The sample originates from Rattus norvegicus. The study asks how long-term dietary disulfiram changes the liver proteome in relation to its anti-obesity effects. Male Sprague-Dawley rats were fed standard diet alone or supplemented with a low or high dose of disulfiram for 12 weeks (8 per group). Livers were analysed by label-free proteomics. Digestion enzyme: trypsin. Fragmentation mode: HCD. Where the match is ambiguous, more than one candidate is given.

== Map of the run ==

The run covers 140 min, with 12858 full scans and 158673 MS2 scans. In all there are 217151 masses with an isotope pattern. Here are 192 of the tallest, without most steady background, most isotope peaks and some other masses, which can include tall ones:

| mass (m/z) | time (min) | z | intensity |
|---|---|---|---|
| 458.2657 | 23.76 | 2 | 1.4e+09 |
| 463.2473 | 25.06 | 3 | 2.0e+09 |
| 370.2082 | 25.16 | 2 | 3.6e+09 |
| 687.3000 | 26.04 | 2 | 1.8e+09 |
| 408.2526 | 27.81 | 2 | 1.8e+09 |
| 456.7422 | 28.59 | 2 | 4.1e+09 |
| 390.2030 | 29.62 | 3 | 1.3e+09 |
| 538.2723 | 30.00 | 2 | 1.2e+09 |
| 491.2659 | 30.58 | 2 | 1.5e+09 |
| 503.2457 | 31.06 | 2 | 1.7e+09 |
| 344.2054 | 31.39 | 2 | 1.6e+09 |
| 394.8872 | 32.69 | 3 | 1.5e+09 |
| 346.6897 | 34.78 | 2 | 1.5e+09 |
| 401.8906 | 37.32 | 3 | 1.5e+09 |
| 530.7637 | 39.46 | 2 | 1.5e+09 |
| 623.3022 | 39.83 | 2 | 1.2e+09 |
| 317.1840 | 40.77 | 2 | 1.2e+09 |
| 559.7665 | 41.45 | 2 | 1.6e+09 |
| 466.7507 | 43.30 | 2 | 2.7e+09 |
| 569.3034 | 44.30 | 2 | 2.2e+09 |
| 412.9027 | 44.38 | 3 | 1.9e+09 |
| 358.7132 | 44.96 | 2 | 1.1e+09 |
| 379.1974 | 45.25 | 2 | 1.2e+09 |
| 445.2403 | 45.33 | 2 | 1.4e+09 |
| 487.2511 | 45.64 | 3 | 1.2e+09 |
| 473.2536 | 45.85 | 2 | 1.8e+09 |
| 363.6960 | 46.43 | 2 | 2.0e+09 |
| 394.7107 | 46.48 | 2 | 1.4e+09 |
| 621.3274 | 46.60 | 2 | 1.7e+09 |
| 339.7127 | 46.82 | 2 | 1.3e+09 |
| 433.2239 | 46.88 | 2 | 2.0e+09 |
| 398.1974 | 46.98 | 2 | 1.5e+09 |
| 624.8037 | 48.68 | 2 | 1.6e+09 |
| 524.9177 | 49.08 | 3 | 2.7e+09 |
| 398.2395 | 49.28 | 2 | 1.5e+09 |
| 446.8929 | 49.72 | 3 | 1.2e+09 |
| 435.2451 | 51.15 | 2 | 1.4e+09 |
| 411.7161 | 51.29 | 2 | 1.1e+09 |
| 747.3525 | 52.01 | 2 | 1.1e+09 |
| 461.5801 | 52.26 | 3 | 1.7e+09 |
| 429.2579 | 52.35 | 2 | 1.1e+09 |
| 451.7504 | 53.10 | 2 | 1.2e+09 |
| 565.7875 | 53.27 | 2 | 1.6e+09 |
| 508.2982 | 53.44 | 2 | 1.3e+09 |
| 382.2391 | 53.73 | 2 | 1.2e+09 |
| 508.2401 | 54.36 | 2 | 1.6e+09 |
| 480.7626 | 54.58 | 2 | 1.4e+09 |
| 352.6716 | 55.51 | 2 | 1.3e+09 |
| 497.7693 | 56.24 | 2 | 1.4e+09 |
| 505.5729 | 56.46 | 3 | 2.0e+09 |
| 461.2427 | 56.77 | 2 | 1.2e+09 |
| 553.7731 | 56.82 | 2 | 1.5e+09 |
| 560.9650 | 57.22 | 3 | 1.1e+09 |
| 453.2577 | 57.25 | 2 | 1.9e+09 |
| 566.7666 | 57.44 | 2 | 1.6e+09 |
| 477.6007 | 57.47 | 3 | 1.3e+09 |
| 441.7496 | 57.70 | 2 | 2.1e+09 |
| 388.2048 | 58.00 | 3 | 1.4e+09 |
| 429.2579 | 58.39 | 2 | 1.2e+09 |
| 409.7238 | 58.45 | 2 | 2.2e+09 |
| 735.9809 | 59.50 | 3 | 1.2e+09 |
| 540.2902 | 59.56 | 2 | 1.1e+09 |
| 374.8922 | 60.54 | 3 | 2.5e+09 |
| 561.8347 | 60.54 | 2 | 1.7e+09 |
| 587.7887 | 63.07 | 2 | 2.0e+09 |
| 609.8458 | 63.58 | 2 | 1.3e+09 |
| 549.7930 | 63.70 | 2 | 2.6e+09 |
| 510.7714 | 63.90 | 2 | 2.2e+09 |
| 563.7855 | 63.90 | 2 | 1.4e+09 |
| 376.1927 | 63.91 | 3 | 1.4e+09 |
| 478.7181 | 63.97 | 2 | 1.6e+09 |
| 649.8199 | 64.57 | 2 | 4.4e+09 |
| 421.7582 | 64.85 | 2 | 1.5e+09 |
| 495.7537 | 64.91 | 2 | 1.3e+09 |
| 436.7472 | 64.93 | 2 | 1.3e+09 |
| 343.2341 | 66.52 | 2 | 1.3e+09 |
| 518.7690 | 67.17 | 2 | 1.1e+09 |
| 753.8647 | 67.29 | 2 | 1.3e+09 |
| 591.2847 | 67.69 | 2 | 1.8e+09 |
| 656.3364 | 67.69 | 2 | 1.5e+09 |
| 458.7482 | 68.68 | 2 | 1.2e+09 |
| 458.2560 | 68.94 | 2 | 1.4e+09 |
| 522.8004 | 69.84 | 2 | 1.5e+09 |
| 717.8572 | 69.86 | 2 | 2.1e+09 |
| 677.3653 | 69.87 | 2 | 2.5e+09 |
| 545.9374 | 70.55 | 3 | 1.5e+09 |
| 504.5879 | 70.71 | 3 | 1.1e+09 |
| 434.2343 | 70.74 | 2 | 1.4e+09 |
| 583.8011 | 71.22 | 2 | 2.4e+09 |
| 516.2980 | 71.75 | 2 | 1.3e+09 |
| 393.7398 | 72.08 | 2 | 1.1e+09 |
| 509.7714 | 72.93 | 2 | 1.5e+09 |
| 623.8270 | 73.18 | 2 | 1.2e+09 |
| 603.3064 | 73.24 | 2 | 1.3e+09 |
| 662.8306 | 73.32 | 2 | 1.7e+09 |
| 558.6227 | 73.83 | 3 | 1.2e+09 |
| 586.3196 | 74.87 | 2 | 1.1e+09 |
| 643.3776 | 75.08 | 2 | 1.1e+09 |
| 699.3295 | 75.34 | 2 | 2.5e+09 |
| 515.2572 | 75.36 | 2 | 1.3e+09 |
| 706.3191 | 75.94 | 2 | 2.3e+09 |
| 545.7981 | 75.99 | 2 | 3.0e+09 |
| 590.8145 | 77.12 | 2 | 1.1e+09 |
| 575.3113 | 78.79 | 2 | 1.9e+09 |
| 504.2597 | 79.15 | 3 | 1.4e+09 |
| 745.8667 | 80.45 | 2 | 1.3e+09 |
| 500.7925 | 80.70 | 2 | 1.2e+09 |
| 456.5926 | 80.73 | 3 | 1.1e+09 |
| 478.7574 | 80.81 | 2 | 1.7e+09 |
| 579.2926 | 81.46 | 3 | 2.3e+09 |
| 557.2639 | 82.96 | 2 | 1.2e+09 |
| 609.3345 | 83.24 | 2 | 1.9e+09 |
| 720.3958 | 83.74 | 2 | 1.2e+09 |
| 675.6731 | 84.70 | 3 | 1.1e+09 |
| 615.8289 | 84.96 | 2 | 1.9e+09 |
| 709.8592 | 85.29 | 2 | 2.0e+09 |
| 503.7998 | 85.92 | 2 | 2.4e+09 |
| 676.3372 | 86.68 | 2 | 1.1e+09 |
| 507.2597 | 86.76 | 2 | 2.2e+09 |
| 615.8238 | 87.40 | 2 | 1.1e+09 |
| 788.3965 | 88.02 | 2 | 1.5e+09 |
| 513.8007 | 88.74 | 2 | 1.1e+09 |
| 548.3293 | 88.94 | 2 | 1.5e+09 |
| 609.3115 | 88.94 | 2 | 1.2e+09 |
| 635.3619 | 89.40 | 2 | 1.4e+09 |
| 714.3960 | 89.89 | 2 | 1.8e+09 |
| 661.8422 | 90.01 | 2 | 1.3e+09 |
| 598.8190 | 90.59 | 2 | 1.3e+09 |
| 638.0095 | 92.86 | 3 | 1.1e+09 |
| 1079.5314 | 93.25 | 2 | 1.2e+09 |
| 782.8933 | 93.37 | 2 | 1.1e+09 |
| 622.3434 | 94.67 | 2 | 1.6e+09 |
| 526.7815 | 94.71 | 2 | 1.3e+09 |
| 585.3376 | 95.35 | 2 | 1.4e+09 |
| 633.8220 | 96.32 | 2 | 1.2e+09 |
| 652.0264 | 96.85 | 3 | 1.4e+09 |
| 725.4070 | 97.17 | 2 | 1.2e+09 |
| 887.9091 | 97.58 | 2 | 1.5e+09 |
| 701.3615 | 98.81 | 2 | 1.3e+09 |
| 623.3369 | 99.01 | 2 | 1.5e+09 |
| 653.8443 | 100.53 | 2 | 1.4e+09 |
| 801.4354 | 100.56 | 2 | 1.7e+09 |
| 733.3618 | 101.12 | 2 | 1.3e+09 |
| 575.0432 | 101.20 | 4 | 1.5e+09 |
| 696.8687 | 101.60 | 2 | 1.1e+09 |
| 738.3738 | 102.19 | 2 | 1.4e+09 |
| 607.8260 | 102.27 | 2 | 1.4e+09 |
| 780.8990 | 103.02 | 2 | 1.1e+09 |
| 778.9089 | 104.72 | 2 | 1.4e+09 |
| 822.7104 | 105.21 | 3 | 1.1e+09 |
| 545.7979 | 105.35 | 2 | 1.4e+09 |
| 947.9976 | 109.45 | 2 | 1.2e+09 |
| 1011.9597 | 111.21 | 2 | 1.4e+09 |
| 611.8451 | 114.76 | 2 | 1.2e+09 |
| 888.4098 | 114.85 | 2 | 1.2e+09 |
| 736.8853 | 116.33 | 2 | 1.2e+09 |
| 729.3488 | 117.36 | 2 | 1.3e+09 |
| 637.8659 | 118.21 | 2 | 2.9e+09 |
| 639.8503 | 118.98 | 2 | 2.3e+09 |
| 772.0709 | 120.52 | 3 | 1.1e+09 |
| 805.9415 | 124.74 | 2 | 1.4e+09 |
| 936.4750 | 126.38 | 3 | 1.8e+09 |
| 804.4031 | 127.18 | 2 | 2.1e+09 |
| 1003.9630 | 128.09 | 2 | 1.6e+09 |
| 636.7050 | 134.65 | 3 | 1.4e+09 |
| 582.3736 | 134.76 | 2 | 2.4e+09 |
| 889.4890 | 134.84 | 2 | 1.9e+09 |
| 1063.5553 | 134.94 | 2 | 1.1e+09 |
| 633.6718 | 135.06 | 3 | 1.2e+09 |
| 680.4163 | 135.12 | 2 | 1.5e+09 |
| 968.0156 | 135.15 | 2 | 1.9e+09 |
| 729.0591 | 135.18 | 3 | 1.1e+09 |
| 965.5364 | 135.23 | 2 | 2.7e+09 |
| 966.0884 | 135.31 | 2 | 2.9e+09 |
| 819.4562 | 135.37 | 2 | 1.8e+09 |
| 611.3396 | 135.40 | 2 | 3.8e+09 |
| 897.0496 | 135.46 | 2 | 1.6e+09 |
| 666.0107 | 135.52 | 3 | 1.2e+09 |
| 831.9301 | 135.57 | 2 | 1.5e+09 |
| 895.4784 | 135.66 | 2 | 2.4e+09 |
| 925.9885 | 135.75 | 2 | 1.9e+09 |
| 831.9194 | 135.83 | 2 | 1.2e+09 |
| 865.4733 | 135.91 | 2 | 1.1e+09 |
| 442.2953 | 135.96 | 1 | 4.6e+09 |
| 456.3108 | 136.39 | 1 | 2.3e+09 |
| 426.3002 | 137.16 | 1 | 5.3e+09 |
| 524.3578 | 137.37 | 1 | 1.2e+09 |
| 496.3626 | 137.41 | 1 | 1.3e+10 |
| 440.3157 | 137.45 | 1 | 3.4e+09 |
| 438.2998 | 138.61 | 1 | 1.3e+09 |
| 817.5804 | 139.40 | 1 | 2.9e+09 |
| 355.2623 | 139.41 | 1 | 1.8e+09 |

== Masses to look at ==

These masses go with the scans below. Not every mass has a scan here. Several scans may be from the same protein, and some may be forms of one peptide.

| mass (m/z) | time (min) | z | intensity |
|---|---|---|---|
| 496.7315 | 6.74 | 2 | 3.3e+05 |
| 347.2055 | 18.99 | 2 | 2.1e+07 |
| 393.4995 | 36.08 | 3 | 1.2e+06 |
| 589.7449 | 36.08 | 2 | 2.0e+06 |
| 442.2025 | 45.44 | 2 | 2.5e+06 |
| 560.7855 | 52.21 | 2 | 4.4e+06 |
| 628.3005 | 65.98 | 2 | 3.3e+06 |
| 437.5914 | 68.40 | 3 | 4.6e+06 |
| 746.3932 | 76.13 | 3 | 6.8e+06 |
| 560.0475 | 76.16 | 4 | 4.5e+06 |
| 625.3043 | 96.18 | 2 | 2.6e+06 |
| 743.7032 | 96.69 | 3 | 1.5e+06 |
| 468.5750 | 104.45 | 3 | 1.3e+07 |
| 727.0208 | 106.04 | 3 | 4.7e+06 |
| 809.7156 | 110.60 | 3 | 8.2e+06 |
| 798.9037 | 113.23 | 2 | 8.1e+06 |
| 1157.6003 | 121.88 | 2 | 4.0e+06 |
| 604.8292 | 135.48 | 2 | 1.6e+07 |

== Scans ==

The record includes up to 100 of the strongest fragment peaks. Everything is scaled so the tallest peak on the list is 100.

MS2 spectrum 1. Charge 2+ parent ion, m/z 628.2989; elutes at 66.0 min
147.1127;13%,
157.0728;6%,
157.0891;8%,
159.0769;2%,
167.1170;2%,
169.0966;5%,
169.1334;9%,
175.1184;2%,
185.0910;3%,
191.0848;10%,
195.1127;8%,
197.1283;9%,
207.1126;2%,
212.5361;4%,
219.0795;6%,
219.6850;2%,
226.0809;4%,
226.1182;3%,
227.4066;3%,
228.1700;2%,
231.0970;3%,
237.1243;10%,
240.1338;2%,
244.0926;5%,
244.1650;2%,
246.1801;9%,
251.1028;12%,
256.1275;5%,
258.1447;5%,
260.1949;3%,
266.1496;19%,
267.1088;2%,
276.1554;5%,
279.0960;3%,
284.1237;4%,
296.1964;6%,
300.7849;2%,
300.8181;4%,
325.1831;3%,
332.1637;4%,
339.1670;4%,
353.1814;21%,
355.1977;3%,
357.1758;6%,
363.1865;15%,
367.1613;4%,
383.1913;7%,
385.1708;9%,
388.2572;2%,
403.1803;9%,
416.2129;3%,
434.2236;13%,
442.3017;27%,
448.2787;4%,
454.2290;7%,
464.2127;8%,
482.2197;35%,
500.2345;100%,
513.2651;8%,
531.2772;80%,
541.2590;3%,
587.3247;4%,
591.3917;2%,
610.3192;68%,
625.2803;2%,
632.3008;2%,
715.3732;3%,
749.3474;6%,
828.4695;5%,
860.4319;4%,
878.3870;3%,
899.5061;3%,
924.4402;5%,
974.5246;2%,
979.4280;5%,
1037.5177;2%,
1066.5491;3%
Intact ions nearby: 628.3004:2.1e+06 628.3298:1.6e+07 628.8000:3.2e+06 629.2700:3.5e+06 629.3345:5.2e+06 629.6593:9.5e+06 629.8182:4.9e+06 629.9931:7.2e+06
Putative IDs:
1. M[Oxidation]ALDDM[Oxidation]VSTLK [90%]
Peak assignments: 147.1127 y1, 191.0848 a2, 219.0795 b2, 260.1949 y2, 332.1637 b3, 383.1913 b4-CH4SO, 448.2787 y4, 860.4319 y8-CH4SO, 924.4402 y8, 1037.5177 y9

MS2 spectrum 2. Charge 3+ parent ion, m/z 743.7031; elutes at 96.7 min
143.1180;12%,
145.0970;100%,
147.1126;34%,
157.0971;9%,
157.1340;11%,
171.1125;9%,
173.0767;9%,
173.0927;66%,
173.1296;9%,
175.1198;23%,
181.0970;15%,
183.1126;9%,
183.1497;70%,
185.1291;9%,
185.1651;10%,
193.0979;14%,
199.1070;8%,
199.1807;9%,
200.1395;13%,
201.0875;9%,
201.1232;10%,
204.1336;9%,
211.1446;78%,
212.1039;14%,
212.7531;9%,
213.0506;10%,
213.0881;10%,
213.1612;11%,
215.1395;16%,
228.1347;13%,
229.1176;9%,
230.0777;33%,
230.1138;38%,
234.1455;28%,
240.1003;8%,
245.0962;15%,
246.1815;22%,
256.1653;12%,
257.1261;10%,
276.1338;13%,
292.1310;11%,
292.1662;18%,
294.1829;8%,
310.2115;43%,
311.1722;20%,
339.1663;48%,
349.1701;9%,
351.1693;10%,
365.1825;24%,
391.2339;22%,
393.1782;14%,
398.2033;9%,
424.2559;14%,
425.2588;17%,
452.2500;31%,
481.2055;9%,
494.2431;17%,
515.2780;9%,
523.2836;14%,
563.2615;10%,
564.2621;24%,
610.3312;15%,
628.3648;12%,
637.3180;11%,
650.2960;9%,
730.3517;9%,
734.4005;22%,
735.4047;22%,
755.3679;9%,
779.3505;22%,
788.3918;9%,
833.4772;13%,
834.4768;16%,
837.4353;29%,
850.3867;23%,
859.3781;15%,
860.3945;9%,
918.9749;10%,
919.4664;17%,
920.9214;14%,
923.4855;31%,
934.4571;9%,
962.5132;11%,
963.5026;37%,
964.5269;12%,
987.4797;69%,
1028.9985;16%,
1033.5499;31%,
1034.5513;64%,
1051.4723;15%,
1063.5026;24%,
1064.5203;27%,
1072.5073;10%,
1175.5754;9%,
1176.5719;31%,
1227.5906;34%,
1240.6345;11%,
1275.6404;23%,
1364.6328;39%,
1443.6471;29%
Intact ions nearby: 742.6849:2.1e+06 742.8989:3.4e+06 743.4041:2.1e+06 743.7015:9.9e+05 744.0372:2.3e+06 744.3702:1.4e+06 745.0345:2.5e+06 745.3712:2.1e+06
Putative IDs:
1. TAGYYPLVHYTLASQNTDSK [99%]
Peak assignments: 145.0970 a2, 147.1126 y1, 173.0927 b2, 212.1039 b3-H2O, 230.1138 b3, 234.1455 y2, 292.1310 internal AGY, 310.2115 internal PLV, 349.1701 y3, 365.1825 a4, 393.1782 b4, 481.2055 internal GYYP, 564.2621 y5, 610.3312 internal PLVHY, 779.3505 y7, 837.4353 y15 2+, 850.3867 y8, 918.9749 y16 2+, 1028.9985 y18 2+, 1064.5203 y10, 1227.5906 y11, 1364.6328 y12

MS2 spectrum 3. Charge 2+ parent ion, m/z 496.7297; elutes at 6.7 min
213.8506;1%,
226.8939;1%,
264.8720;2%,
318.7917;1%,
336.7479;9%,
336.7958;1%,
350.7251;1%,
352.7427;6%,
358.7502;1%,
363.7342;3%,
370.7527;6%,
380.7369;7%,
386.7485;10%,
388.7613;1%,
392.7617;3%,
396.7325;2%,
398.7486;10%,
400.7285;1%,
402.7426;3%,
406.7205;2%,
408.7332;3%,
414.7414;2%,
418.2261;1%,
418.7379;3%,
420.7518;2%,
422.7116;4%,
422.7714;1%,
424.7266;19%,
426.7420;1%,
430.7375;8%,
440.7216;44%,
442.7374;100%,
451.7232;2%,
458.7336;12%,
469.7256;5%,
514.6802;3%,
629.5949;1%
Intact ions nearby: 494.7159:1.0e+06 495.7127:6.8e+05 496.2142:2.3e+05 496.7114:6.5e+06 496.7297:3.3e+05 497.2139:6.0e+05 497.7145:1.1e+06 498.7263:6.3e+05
Putative IDs:
1. TSEEQAEAK [60%]
2. something else [40%]
Peak assignments: 418.2261 y4

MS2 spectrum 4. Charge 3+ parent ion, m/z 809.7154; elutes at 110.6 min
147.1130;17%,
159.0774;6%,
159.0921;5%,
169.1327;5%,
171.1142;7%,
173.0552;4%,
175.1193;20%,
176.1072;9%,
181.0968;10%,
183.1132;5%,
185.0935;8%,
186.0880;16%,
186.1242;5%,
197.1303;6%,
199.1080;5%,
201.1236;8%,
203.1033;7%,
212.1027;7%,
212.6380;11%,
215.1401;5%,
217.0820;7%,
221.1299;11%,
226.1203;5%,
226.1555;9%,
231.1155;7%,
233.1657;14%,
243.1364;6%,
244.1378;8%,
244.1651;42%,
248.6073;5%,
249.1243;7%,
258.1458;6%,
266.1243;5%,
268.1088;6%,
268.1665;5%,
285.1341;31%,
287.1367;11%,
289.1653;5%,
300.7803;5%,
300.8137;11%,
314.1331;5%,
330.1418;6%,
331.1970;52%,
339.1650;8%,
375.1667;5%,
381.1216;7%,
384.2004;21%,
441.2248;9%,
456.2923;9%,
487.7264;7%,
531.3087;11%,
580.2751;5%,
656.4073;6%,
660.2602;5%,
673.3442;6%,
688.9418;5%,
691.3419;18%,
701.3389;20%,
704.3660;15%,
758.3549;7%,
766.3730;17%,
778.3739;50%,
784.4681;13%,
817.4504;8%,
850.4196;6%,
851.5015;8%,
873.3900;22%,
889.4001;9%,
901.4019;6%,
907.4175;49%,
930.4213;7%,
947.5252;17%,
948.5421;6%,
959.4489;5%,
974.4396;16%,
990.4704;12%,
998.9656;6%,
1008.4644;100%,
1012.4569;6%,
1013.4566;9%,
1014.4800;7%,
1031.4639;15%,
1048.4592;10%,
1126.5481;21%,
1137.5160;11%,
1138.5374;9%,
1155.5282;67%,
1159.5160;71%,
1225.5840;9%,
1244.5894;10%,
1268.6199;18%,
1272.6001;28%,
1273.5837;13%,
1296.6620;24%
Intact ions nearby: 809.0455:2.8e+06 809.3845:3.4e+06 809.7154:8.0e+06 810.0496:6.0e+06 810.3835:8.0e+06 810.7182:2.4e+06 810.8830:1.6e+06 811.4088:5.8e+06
Putative IDs:
1. FHVGPYGDTGQLFTESC[Carbamidomethyl]SISPK [99%]
Peak assignments: 147.1130 y1, 159.0774 internal TG, 173.0552 internal GD, 183.1132 internal SI-H2O, 185.0935 internal SP, 186.0880 internal GQ, 201.1236 internal SI, 217.0820 internal DT, 221.1299 internal FT-CO, 226.1555 y2-H2O, 244.1651 y2, 249.1243 internal FT, 285.1341 b2, 287.1367 internal TGQ, 331.1970 y3, 375.1667 internal GPYG, 384.2004 b3, 441.2248 b4, 487.7264 b9 2+, 531.3087 y5, 673.3442 a6, 691.3419 y6, 701.3389 b6, 758.3549 b7, 778.3739 y7, 873.3900 b8, 889.4001 y8-H2O, 907.4175 y8, 974.4396 b9, 1008.4644 y9, 1013.4566 b10-H2O, 1031.4639 b10, 1137.5160 y10-H2O, 1155.5282 y10, 1159.5160 b11, 1268.6199 y11, 1272.6001 b12
Probable second peptide in the scan: YC[Carbamidomethyl]GLC[Carbamidomethyl]DSIVTIYR/2 at m/z 810.38, with 175.1193 y1, 381.1216 b3, 851.5015 y7, 1126.5481 y9, 1296.6620 y11

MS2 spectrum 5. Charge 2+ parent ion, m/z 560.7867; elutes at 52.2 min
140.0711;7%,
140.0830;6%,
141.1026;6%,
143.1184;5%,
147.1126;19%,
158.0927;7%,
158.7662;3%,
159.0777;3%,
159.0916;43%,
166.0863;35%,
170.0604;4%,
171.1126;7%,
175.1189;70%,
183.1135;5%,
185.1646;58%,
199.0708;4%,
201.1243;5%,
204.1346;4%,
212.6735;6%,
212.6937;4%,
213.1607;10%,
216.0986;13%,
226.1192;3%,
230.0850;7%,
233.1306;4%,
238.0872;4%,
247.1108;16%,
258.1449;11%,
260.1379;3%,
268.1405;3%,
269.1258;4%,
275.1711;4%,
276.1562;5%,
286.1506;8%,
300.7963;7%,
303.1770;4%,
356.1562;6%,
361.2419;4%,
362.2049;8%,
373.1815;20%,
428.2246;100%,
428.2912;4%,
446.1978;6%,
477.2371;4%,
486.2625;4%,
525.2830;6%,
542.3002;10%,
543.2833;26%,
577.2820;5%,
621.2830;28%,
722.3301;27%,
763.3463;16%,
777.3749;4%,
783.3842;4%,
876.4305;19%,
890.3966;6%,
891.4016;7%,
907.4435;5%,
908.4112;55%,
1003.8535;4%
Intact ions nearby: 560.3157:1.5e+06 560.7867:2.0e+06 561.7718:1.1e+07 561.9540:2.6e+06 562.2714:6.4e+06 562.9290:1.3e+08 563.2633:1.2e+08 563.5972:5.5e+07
Putative IDs:
1. VIWTGSDSQK [99%]
Peak assignments: 147.1126 y1, 159.0916 W immonium, 185.1646 a2, 213.1607 b2, 258.1449 y2-NH3, 275.1711 y2, 362.2049 y3, 446.1978 y8-NH3 2+, 621.2830 y6, 722.3301 y7, 890.3966 y8-H2O, 891.4016 y8-H2O 13C, 908.4112 y8

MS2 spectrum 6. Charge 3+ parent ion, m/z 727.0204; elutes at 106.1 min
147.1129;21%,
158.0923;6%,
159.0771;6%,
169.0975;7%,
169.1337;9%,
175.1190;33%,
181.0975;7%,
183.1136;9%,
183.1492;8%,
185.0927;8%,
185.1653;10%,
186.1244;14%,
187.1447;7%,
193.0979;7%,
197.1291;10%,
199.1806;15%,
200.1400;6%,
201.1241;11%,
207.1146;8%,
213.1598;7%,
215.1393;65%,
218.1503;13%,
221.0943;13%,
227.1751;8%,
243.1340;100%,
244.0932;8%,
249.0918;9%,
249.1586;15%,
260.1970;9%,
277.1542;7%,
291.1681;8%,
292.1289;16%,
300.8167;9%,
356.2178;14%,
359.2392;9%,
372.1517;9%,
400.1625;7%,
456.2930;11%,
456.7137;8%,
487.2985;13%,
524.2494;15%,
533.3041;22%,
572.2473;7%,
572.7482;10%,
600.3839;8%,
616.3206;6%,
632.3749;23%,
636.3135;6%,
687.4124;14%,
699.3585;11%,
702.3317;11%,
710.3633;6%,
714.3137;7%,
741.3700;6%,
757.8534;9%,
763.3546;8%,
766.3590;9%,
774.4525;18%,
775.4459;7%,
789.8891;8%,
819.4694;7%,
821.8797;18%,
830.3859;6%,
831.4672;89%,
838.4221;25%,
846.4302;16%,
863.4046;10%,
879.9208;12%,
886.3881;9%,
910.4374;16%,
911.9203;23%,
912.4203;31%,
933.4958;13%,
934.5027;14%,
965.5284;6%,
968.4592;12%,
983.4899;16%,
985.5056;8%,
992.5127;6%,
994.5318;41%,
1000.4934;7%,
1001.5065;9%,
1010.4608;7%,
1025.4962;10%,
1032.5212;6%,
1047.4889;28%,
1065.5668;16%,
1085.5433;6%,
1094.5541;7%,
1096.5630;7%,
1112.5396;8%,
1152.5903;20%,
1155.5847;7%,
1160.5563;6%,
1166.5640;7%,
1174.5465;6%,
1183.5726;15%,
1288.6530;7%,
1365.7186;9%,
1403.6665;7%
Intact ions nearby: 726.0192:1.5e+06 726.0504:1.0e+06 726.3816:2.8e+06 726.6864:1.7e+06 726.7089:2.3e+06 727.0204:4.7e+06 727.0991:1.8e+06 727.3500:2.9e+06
Putative IDs:
1. LEIYQQDQIHFM[Oxidation]C[Carbamidomethyl]PLAR picked at isotope +1 [99%]
Peak assignments: 158.0923 y1-NH3, 175.1190 y1, 215.1393 a2, 243.1340 b2, 356.2178 b3, 359.2392 y3, 372.1517 internal QQD, 456.2930 y4, 524.2494 y8 2+, 616.3206 y5, 636.3135 y10-NH3 2+, 699.3585 b11-H2O 2+, 702.3317 y11 2+, 757.8534 y12-NH3 2+, 763.3546 y6, 766.3590 y12 2+, 821.8797 y13-NH3 2+, 830.3859 y13 2+, 846.4302 y7-CH4SO, 879.9208 y14-CH4SO 2+, 910.4374 y7, 911.9203 y14 2+, 912.4203 y14 2+ 13C, 968.4592 y15 2+, 983.4899 y8-CH4SO, 1000.4934 b8-H2O, 1047.4889 y8, 1160.5563 y9, 1288.6530 y10, 1403.6665 y11

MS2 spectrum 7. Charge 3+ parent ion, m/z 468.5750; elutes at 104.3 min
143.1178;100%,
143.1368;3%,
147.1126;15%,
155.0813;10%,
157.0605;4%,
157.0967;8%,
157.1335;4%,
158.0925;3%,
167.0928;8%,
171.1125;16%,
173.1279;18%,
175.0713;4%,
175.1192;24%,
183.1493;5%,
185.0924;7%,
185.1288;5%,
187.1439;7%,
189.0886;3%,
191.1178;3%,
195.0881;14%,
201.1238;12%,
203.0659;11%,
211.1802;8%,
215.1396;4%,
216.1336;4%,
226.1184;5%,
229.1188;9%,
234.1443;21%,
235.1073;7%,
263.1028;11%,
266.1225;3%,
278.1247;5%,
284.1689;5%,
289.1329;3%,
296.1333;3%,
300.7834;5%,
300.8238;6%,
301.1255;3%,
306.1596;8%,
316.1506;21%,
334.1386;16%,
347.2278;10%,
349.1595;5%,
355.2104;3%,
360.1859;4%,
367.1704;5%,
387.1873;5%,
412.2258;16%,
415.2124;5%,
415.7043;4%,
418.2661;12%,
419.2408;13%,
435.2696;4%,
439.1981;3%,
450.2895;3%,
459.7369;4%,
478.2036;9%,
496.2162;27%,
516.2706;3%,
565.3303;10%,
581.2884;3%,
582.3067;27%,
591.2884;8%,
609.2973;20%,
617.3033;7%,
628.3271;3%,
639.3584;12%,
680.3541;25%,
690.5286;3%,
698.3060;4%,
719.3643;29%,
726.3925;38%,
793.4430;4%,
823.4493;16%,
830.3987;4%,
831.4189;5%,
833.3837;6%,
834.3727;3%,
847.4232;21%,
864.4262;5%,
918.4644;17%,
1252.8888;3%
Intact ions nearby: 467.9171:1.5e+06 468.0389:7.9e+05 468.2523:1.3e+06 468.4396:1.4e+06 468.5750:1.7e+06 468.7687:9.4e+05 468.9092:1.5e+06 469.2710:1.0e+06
Putative IDs:
1. GISDLAQHYLMR [99%]
Peak assignments: 143.1178 a2, 158.0925 y1-NH3, 171.1125 b2, 175.1192 y1, 289.1329 y2-NH3, 306.1596 y2, 316.1506 internal ISD, 360.1859 y5 2+, 387.1873 internal SDLA, 415.7043 y6-NH3 2+, 419.2408 y3, 459.7369 y7 2+, 516.2706 y8 2+, 582.3067 y4, 617.3033 y10 2+, 719.3643 y5, 830.3987 y6-NH3, 847.4232 y6, 918.4644 y7
Probable second peptide in the scan: GHTAEILDFALSK/3 at m/z 467.92, with 147.1126 y1, 195.0881 b2, 234.1443 y2, 296.1333 b3, 347.2278 y3, 367.1704 b4, 418.2661 y4, 496.2162 b5, 565.3303 y5, 609.2973 b6, 793.4430 y7

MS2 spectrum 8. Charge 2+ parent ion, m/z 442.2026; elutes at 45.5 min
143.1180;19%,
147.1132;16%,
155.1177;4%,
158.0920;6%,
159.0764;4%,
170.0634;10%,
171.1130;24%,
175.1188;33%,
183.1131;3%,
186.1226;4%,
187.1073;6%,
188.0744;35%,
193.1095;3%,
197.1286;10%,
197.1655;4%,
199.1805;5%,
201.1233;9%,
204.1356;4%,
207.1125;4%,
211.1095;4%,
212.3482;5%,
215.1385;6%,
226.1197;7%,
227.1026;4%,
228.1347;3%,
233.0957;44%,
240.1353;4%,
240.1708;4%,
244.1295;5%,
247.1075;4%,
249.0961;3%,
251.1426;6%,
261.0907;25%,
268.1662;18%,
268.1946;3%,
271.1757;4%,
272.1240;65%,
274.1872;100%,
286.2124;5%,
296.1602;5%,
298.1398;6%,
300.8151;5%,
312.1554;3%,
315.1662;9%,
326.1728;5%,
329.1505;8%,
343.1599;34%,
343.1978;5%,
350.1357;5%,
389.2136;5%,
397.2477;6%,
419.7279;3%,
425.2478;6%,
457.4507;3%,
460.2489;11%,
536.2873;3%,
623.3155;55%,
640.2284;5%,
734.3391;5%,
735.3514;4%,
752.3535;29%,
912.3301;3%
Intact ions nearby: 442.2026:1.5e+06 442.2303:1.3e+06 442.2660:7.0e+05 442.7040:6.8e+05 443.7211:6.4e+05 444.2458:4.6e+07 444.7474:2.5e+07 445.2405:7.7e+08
Putative IDs:
1. MEYADVR [99%]
Peak assignments: 158.0920 y1-NH3, 175.1188 y1, 233.0957 a2, 261.0907 b2, 274.1872 y2, 312.1554 y5 2+, 350.1357 internal YAD, 389.2136 y3, 460.2489 y4, 623.3155 y5, 734.3391 y6-H2O, 752.3535 y6

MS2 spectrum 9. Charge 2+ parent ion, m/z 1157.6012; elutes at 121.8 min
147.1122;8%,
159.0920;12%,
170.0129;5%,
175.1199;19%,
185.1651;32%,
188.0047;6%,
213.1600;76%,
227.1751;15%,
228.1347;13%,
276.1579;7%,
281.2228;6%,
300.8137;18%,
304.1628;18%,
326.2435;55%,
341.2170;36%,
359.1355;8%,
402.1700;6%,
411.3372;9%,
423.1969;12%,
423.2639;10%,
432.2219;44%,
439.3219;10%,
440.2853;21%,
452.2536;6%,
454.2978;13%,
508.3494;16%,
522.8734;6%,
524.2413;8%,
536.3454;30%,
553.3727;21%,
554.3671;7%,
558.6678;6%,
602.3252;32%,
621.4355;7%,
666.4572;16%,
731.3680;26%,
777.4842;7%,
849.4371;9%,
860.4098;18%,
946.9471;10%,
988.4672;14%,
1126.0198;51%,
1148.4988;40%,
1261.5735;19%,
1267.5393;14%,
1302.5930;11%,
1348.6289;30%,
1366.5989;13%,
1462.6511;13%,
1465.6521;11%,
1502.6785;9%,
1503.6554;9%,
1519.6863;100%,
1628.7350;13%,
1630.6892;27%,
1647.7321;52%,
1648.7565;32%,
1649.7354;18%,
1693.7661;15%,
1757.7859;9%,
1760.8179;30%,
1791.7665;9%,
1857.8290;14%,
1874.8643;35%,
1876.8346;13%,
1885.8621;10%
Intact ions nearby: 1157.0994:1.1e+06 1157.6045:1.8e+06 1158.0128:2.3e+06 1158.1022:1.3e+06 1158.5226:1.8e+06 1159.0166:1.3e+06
Putative IDs:
1. LVLLNLQGNSLC[Carbamidomethyl]QEEGIQER picked at isotope +1 [99%]
Peak assignments: 175.1199 y1, 185.1651 a2, 213.1600 b2, 227.1751 internal LL, 228.1347 internal LN, 304.1628 y2, 326.2435 b3, 341.2170 internal LLN, 432.2219 y3, 439.3219 b4, 440.2853 internal VLLN, 536.3454 b5-NH3, 553.3727 b5, 602.3252 y5, 666.4572 b6, 731.3680 y6, 777.4842 b7-NH3, 860.4098 y7, 988.4672 y8, 1148.4988 y9, 1261.5735 y10, 1348.6289 y11, 1462.6511 y12, 1502.6785 y13-NH3, 1519.6863 y13, 1630.6892 y14-NH3, 1647.7321 y14, 1760.8179 y15, 1857.8290 y16-NH3, 1874.8643 y16

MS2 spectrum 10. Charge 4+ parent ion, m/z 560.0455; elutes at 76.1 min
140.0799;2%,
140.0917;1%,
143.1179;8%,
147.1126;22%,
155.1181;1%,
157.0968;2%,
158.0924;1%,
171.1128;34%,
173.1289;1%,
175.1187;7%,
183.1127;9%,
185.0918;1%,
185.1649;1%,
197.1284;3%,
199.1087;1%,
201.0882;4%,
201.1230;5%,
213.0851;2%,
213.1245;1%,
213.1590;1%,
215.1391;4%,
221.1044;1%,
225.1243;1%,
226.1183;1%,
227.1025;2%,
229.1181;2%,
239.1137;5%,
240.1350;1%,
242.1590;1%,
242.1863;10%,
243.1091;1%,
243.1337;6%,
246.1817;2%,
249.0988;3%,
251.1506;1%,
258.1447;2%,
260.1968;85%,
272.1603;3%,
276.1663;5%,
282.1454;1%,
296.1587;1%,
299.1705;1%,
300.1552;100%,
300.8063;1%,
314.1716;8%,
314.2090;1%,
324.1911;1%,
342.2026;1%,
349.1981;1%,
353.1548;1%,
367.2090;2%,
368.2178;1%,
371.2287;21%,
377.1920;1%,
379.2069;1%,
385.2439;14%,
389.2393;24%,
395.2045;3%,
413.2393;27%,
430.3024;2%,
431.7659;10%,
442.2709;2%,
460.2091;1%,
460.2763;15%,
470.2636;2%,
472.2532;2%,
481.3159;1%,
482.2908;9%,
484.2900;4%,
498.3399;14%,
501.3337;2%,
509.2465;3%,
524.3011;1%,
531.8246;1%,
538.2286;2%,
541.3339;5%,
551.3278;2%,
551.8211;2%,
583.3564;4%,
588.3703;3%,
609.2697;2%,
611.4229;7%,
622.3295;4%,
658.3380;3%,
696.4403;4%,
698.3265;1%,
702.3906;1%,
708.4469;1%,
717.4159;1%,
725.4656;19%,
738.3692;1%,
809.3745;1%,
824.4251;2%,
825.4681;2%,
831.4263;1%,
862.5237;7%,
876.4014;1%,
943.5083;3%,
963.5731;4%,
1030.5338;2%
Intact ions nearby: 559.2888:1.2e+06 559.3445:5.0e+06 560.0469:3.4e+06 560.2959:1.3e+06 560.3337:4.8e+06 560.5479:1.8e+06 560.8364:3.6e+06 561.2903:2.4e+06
Putative IDs:
1. EVLQHLETEKSPEESAALVK [90%]
Peak assignments: 147.1126 y1, 201.1230 a2, 229.1181 b2, 246.1817 y2, 314.2090 a3, 324.1911 b3-H2O, 342.2026 b3, 430.3024 y4, 470.2636 b4, 472.2532 y9 2+, 501.3337 y5, 588.3703 y6, 702.3906 b6-H2O, 717.4159 y7, 831.4263 b7-H2O, 943.5083 y9, 1030.5338 y10
Probable second peptide in the scan: GVTHNIPLLR/2 at m/z 560.34, with 157.0968 b2, 175.1187 y1, 258.1447 b3, 395.2045 b4, 498.3399 y4, 509.2465 b5, 611.4229 y5, 622.3295 b6, 725.4656 y6, 862.5237 y7, 963.5731 y8

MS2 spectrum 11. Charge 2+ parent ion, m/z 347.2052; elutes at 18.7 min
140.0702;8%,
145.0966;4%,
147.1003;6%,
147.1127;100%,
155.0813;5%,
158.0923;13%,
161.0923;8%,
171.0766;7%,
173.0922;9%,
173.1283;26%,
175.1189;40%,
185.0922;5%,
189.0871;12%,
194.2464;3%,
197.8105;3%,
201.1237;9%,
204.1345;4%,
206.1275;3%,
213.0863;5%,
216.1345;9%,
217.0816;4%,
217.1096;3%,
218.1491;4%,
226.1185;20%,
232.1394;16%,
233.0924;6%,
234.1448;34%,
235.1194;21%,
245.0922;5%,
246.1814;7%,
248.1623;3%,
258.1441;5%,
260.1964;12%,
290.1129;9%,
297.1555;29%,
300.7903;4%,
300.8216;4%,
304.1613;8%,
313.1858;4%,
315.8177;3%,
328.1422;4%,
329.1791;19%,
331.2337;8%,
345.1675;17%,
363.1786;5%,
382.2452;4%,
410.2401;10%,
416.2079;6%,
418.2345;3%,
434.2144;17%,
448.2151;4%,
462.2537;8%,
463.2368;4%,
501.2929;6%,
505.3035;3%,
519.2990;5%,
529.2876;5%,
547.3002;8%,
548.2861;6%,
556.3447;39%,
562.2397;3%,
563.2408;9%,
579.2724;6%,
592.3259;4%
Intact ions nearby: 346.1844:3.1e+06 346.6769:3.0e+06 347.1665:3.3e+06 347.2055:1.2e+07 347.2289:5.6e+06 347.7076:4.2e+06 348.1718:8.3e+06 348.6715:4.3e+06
Putative IDs:
1. GAPAHLK [75%]
2. something else [25%]
Peak assignments: 147.1127 y1, 226.1185 b3, 260.1964 y2, 297.1555 b4, 416.2079 b5-H2O, 434.2144 b5, 529.2876 b6-H2O, 547.3002 b6

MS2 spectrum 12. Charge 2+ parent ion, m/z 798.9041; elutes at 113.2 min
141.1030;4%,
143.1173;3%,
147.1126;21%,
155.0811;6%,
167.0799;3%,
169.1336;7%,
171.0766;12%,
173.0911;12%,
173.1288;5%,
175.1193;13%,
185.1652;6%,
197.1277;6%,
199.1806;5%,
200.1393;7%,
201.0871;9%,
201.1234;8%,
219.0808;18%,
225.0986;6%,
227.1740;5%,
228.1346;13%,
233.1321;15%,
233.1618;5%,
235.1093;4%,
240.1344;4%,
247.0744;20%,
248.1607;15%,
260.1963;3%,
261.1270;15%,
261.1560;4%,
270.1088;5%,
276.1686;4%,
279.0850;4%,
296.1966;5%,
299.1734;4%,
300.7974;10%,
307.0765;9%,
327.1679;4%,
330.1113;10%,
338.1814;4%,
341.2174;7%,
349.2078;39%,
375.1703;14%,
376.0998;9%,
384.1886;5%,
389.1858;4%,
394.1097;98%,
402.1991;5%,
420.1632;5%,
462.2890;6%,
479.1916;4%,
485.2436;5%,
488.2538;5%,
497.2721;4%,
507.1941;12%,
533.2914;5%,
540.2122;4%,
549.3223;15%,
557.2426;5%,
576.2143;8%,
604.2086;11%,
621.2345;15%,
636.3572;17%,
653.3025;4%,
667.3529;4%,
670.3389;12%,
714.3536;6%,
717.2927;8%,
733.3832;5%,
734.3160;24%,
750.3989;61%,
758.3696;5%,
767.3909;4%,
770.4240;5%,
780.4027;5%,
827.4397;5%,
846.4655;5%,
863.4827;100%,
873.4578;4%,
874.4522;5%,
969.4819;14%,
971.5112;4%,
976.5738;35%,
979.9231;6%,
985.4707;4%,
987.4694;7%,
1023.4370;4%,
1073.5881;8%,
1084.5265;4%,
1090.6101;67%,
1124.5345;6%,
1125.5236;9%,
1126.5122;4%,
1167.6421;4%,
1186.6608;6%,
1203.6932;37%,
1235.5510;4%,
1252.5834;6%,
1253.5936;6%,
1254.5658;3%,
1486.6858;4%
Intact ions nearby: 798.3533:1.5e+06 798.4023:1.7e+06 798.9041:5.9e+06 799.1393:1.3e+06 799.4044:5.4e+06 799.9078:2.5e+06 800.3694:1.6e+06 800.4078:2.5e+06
Putative IDs:
1. DMM[Oxidation]LNIINSSITTK [99%]
Peak assignments: 147.1126 y1, 173.1288 internal SI-CO, 199.1806 internal II-CO, 200.1393 internal LN-CO, 201.1234 internal SI, 219.0808 a2, 227.1740 internal II, 228.1346 internal LN, 233.1321 internal M[Oxidation]L-CO, 247.0744 b2, 248.1607 y2, 261.1270 internal M[Oxidation]L, 279.0850 internal MM[Oxidation], 330.1113 b3-CH4SO, 341.2174 internal LNI, 349.2078 y3, 375.1703 internal M[Oxidation]LN, 376.0998 b3-H2O, 394.1097 b3, 402.1991 internal INSS, 462.2890 y4, 488.2538 internal M[Oxidation]LNI, 507.1941 b4, 549.3223 y5, 557.2426 b5-CH4SO, 604.2086 b5-NH3, 621.2345 b5, 636.3572 y6, 667.3529 y12-NH3 2+, 717.2927 b6-NH3, 734.3160 b6, 750.3989 y7, 863.4827 y8, 976.5738 y9, 1073.5881 y10-NH3, 1090.6101 y10, 1186.6608 y11-NH3, 1203.6932 y11

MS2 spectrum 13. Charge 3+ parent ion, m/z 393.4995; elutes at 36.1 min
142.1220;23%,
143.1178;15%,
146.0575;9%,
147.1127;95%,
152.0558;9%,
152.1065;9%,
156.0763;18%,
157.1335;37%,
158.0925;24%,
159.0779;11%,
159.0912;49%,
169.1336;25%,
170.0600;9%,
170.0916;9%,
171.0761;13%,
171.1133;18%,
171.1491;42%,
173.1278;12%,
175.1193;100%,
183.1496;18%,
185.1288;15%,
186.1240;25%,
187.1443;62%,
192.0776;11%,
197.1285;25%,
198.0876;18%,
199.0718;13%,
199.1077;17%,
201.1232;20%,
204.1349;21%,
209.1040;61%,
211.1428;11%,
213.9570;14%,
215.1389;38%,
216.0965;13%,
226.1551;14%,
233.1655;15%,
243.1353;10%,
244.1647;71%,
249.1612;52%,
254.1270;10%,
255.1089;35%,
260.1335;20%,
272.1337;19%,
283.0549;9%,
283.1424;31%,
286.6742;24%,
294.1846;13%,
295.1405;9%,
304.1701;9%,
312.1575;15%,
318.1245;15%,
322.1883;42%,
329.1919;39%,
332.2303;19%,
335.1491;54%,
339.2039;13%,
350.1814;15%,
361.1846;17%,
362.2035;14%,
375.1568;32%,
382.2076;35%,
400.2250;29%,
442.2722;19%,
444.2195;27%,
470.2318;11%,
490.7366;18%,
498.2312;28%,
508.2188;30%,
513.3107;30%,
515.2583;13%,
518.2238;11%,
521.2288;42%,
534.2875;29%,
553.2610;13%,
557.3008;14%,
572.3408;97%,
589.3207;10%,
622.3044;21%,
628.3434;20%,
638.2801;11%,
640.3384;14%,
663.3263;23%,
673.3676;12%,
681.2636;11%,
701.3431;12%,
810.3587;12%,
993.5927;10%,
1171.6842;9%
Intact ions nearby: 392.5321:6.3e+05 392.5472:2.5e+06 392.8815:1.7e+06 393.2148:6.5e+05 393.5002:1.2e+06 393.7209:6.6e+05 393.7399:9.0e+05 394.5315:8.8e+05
Putative IDs:
1. DRPEC[Carbamidomethyl]WC[Carbamidomethyl]R [99%]
Peak assignments: 158.0925 y1-NH3, 159.0912 W immonium, 175.1193 y1, 254.1270 b2-H2O, 255.1089 b2-NH3, 272.1337 b2, 318.1245 y2-NH3, 335.1491 y2, 498.2312 b4, 521.2288 y3, 681.2636 y4

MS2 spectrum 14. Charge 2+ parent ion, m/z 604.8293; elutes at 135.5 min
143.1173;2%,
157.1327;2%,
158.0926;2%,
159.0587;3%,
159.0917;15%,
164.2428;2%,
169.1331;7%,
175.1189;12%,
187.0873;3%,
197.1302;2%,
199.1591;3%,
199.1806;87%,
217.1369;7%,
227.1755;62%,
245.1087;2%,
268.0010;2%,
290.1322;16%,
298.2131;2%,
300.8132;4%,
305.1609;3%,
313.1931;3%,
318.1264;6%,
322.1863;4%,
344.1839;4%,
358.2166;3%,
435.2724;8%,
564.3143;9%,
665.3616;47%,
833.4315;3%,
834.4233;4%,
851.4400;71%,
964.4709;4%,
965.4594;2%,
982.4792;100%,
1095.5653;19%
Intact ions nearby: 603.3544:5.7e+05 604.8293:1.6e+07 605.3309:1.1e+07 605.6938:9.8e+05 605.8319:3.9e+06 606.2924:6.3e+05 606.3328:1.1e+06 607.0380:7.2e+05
Putative IDs:
1. ILMWTELFR [99%]
Peak assignments: 158.0926 y1-NH3, 159.0917 W immonium, 175.1189 y1, 199.1806 a2, 227.1755 b2, 290.1322 internal MW-CO, 305.1609 y2-NH3, 318.1264 internal MW, 322.1863 y2, 344.1839 internal TEL, 358.2166 b3, 435.2724 y3, 564.3143 y4, 665.3616 y5, 833.4315 y6-H2O, 851.4400 y6, 964.4709 y7-H2O, 965.4594 y7-NH3, 982.4792 y7, 1095.5653 y8

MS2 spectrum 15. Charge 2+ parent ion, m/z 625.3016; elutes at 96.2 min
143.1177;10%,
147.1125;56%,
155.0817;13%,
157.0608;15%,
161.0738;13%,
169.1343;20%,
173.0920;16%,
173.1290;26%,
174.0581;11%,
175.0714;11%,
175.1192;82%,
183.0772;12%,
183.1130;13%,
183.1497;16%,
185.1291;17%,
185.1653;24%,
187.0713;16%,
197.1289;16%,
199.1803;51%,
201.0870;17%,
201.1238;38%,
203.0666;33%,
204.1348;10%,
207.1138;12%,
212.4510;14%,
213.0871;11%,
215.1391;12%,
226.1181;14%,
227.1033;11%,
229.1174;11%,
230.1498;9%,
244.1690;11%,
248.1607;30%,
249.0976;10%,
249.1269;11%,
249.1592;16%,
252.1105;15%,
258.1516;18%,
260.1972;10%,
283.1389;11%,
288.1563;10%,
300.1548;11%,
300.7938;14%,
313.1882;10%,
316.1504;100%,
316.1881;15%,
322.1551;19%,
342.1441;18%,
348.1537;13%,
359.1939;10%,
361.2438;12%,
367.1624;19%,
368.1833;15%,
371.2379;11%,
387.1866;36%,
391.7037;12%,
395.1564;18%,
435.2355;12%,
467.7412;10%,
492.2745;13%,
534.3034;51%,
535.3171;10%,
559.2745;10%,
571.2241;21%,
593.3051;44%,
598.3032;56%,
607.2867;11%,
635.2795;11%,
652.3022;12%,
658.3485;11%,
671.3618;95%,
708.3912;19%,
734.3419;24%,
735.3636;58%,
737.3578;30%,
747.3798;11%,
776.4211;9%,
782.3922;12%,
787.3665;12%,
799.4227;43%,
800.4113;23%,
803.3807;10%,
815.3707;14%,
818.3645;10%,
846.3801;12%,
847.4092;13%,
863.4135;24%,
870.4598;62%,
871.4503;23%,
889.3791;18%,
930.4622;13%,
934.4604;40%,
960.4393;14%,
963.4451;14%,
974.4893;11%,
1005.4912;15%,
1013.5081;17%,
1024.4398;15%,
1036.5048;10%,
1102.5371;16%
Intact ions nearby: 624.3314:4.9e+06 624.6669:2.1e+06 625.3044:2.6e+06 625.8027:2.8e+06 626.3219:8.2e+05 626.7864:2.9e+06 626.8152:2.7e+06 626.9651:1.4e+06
Putative IDs:
1. SDLAQHYLM[Oxidation]R [99%]
Peak assignments: 175.0714 a2, 175.1192 y1, 203.0666 b2, 288.1563 a3, 300.1548 internal DLA, 313.1882 internal LAQ, 316.1504 b3, 322.1551 y2, 359.1939 a4, 368.1833 y5 2+, 371.2379 y3-CH4SO, 387.1866 b4, 435.2355 y3, 534.3034 y4-CH4SO, 593.3051 p-CH4SO 2+, 598.3032 y4, 635.2795 b6-NH3, 652.3022 b6, 671.3618 y5-CH4SO, 735.3636 y5, 799.4227 y6-CH4SO, 815.3707 b7, 846.3801 y6-NH3, 863.4135 y6, 870.4598 y7-CH4SO, 934.4604 y7

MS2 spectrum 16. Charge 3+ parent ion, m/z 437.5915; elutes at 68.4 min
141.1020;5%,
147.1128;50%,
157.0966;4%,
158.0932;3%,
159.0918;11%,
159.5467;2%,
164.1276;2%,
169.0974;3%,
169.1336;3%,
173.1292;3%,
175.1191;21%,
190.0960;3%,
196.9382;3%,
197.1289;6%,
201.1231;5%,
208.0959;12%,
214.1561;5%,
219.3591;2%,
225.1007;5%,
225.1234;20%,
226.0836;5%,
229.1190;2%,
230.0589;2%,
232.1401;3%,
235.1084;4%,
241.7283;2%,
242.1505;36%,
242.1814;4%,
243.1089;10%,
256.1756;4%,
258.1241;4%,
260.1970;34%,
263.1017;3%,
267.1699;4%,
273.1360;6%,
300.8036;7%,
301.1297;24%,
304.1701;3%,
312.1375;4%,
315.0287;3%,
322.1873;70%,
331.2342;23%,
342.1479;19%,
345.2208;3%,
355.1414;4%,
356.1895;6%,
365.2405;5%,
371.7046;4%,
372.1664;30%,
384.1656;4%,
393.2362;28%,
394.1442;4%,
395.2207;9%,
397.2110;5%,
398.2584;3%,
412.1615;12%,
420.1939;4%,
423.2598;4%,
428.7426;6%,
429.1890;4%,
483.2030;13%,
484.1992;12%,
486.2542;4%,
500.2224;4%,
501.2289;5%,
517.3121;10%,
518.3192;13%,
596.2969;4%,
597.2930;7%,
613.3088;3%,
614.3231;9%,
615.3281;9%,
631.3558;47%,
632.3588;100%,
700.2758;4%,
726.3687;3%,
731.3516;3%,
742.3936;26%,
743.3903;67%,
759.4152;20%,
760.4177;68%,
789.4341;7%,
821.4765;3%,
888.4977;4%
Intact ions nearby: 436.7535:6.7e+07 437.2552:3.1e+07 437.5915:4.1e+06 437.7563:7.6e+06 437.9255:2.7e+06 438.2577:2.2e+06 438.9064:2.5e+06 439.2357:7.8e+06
Putative IDs:
1. RVHPALDVYIK [90%]
Peak assignments: 147.1128 y1, 256.1756 b2, 260.1970 y2, 365.2405 a3, 393.2362 b3, 395.2207 b7 2+, 423.2598 y3, 789.4341 b7, 821.4765 y7, 888.4977 b8
Probable second peptide in the scan: LQNWALK/2 at m/z 436.75, with 242.1505 b2, 331.2342 y3, 356.1895 b3, 517.3121 y4, 613.3088 b5, 631.3558 y5, 759.4152 y6

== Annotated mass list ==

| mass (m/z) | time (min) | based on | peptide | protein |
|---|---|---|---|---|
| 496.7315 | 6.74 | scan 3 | TSEEQAEAK (uncertain) | Rabggta, if the peptide is right |
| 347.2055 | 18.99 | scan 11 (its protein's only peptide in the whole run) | GAPAHLK (uncertain) | Friend virus susceptibility 1 (A0A8I6A5K8), if the peptide is right (rests on one peptide) |
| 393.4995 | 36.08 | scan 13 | DRPEC[Carbamidomethyl]WC[Carbamidomethyl]R | Rabggta |
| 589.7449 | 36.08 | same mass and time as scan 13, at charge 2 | DRPEC[Carbamidomethyl]WC[Carbamidomethyl]R | Rabggta |
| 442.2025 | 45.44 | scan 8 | MEYADVR | Rabggta |
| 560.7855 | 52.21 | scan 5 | VIWTGSDSQK | Rabggta |
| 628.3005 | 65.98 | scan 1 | M[Oxidation]ALDDM[Oxidation]VSTLK | Cct3 |
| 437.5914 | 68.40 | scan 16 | RVHPALDVYIK | Tex264 |
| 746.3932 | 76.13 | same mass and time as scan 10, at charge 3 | EVLQHLETEKSPEESAALVK | Rabggta |
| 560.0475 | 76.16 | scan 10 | EVLQHLETEKSPEESAALVK | Rabggta |
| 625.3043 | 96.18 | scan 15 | SDLAQHYLM[Oxidation]R | Cct3 |
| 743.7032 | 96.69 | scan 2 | TAGYYPLVHYTLASQNTDSK | Nt5dc1 |
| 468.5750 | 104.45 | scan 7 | GISDLAQHYLMR | Cct3 |
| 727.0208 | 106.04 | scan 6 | LEIYQQDQIHFM[Oxidation]C[Carbamidomethyl]PLAR picked at isotope +1 | Tex264 |
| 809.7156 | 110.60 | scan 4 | FHVGPYGDTGQLFTESC[Carbamidomethyl]SISPK | Tex264 |
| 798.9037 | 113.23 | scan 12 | DMM[Oxidation]LNIINSSITTK | Cct3 |
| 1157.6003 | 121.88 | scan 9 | LVLLNLQGNSLC[Carbamidomethyl]QEEGIQER picked at isotope +1 | Rabggta |
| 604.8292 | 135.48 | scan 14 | ILMWTELFR | Ndufs8 |

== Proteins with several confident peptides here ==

- Scans 1, 7, 12 and 15: 4 peptides of T-complex protein 1 subunit gamma (Cct3, Q6P502). These scans cover residues 128-138, 150-163 and 295-306 of its 545 residues.
- Scans 4, 6 and 16: 3 peptides of Testis expressed 264 (Tex264, A6I2V0). These scans cover residues 52-73, 150-160 and 170-186 of its 309 residues.
- Scans 5, 8, 9, 10 and 13: 5 peptides of Geranylgeranyl transferase type-2 subunit alpha (Rabggta, Q08602). These scans cover residues 71-90, 320-329, 336-343, 438-444 and 535-554 of its 567 residues. Scan 3 may belong here too.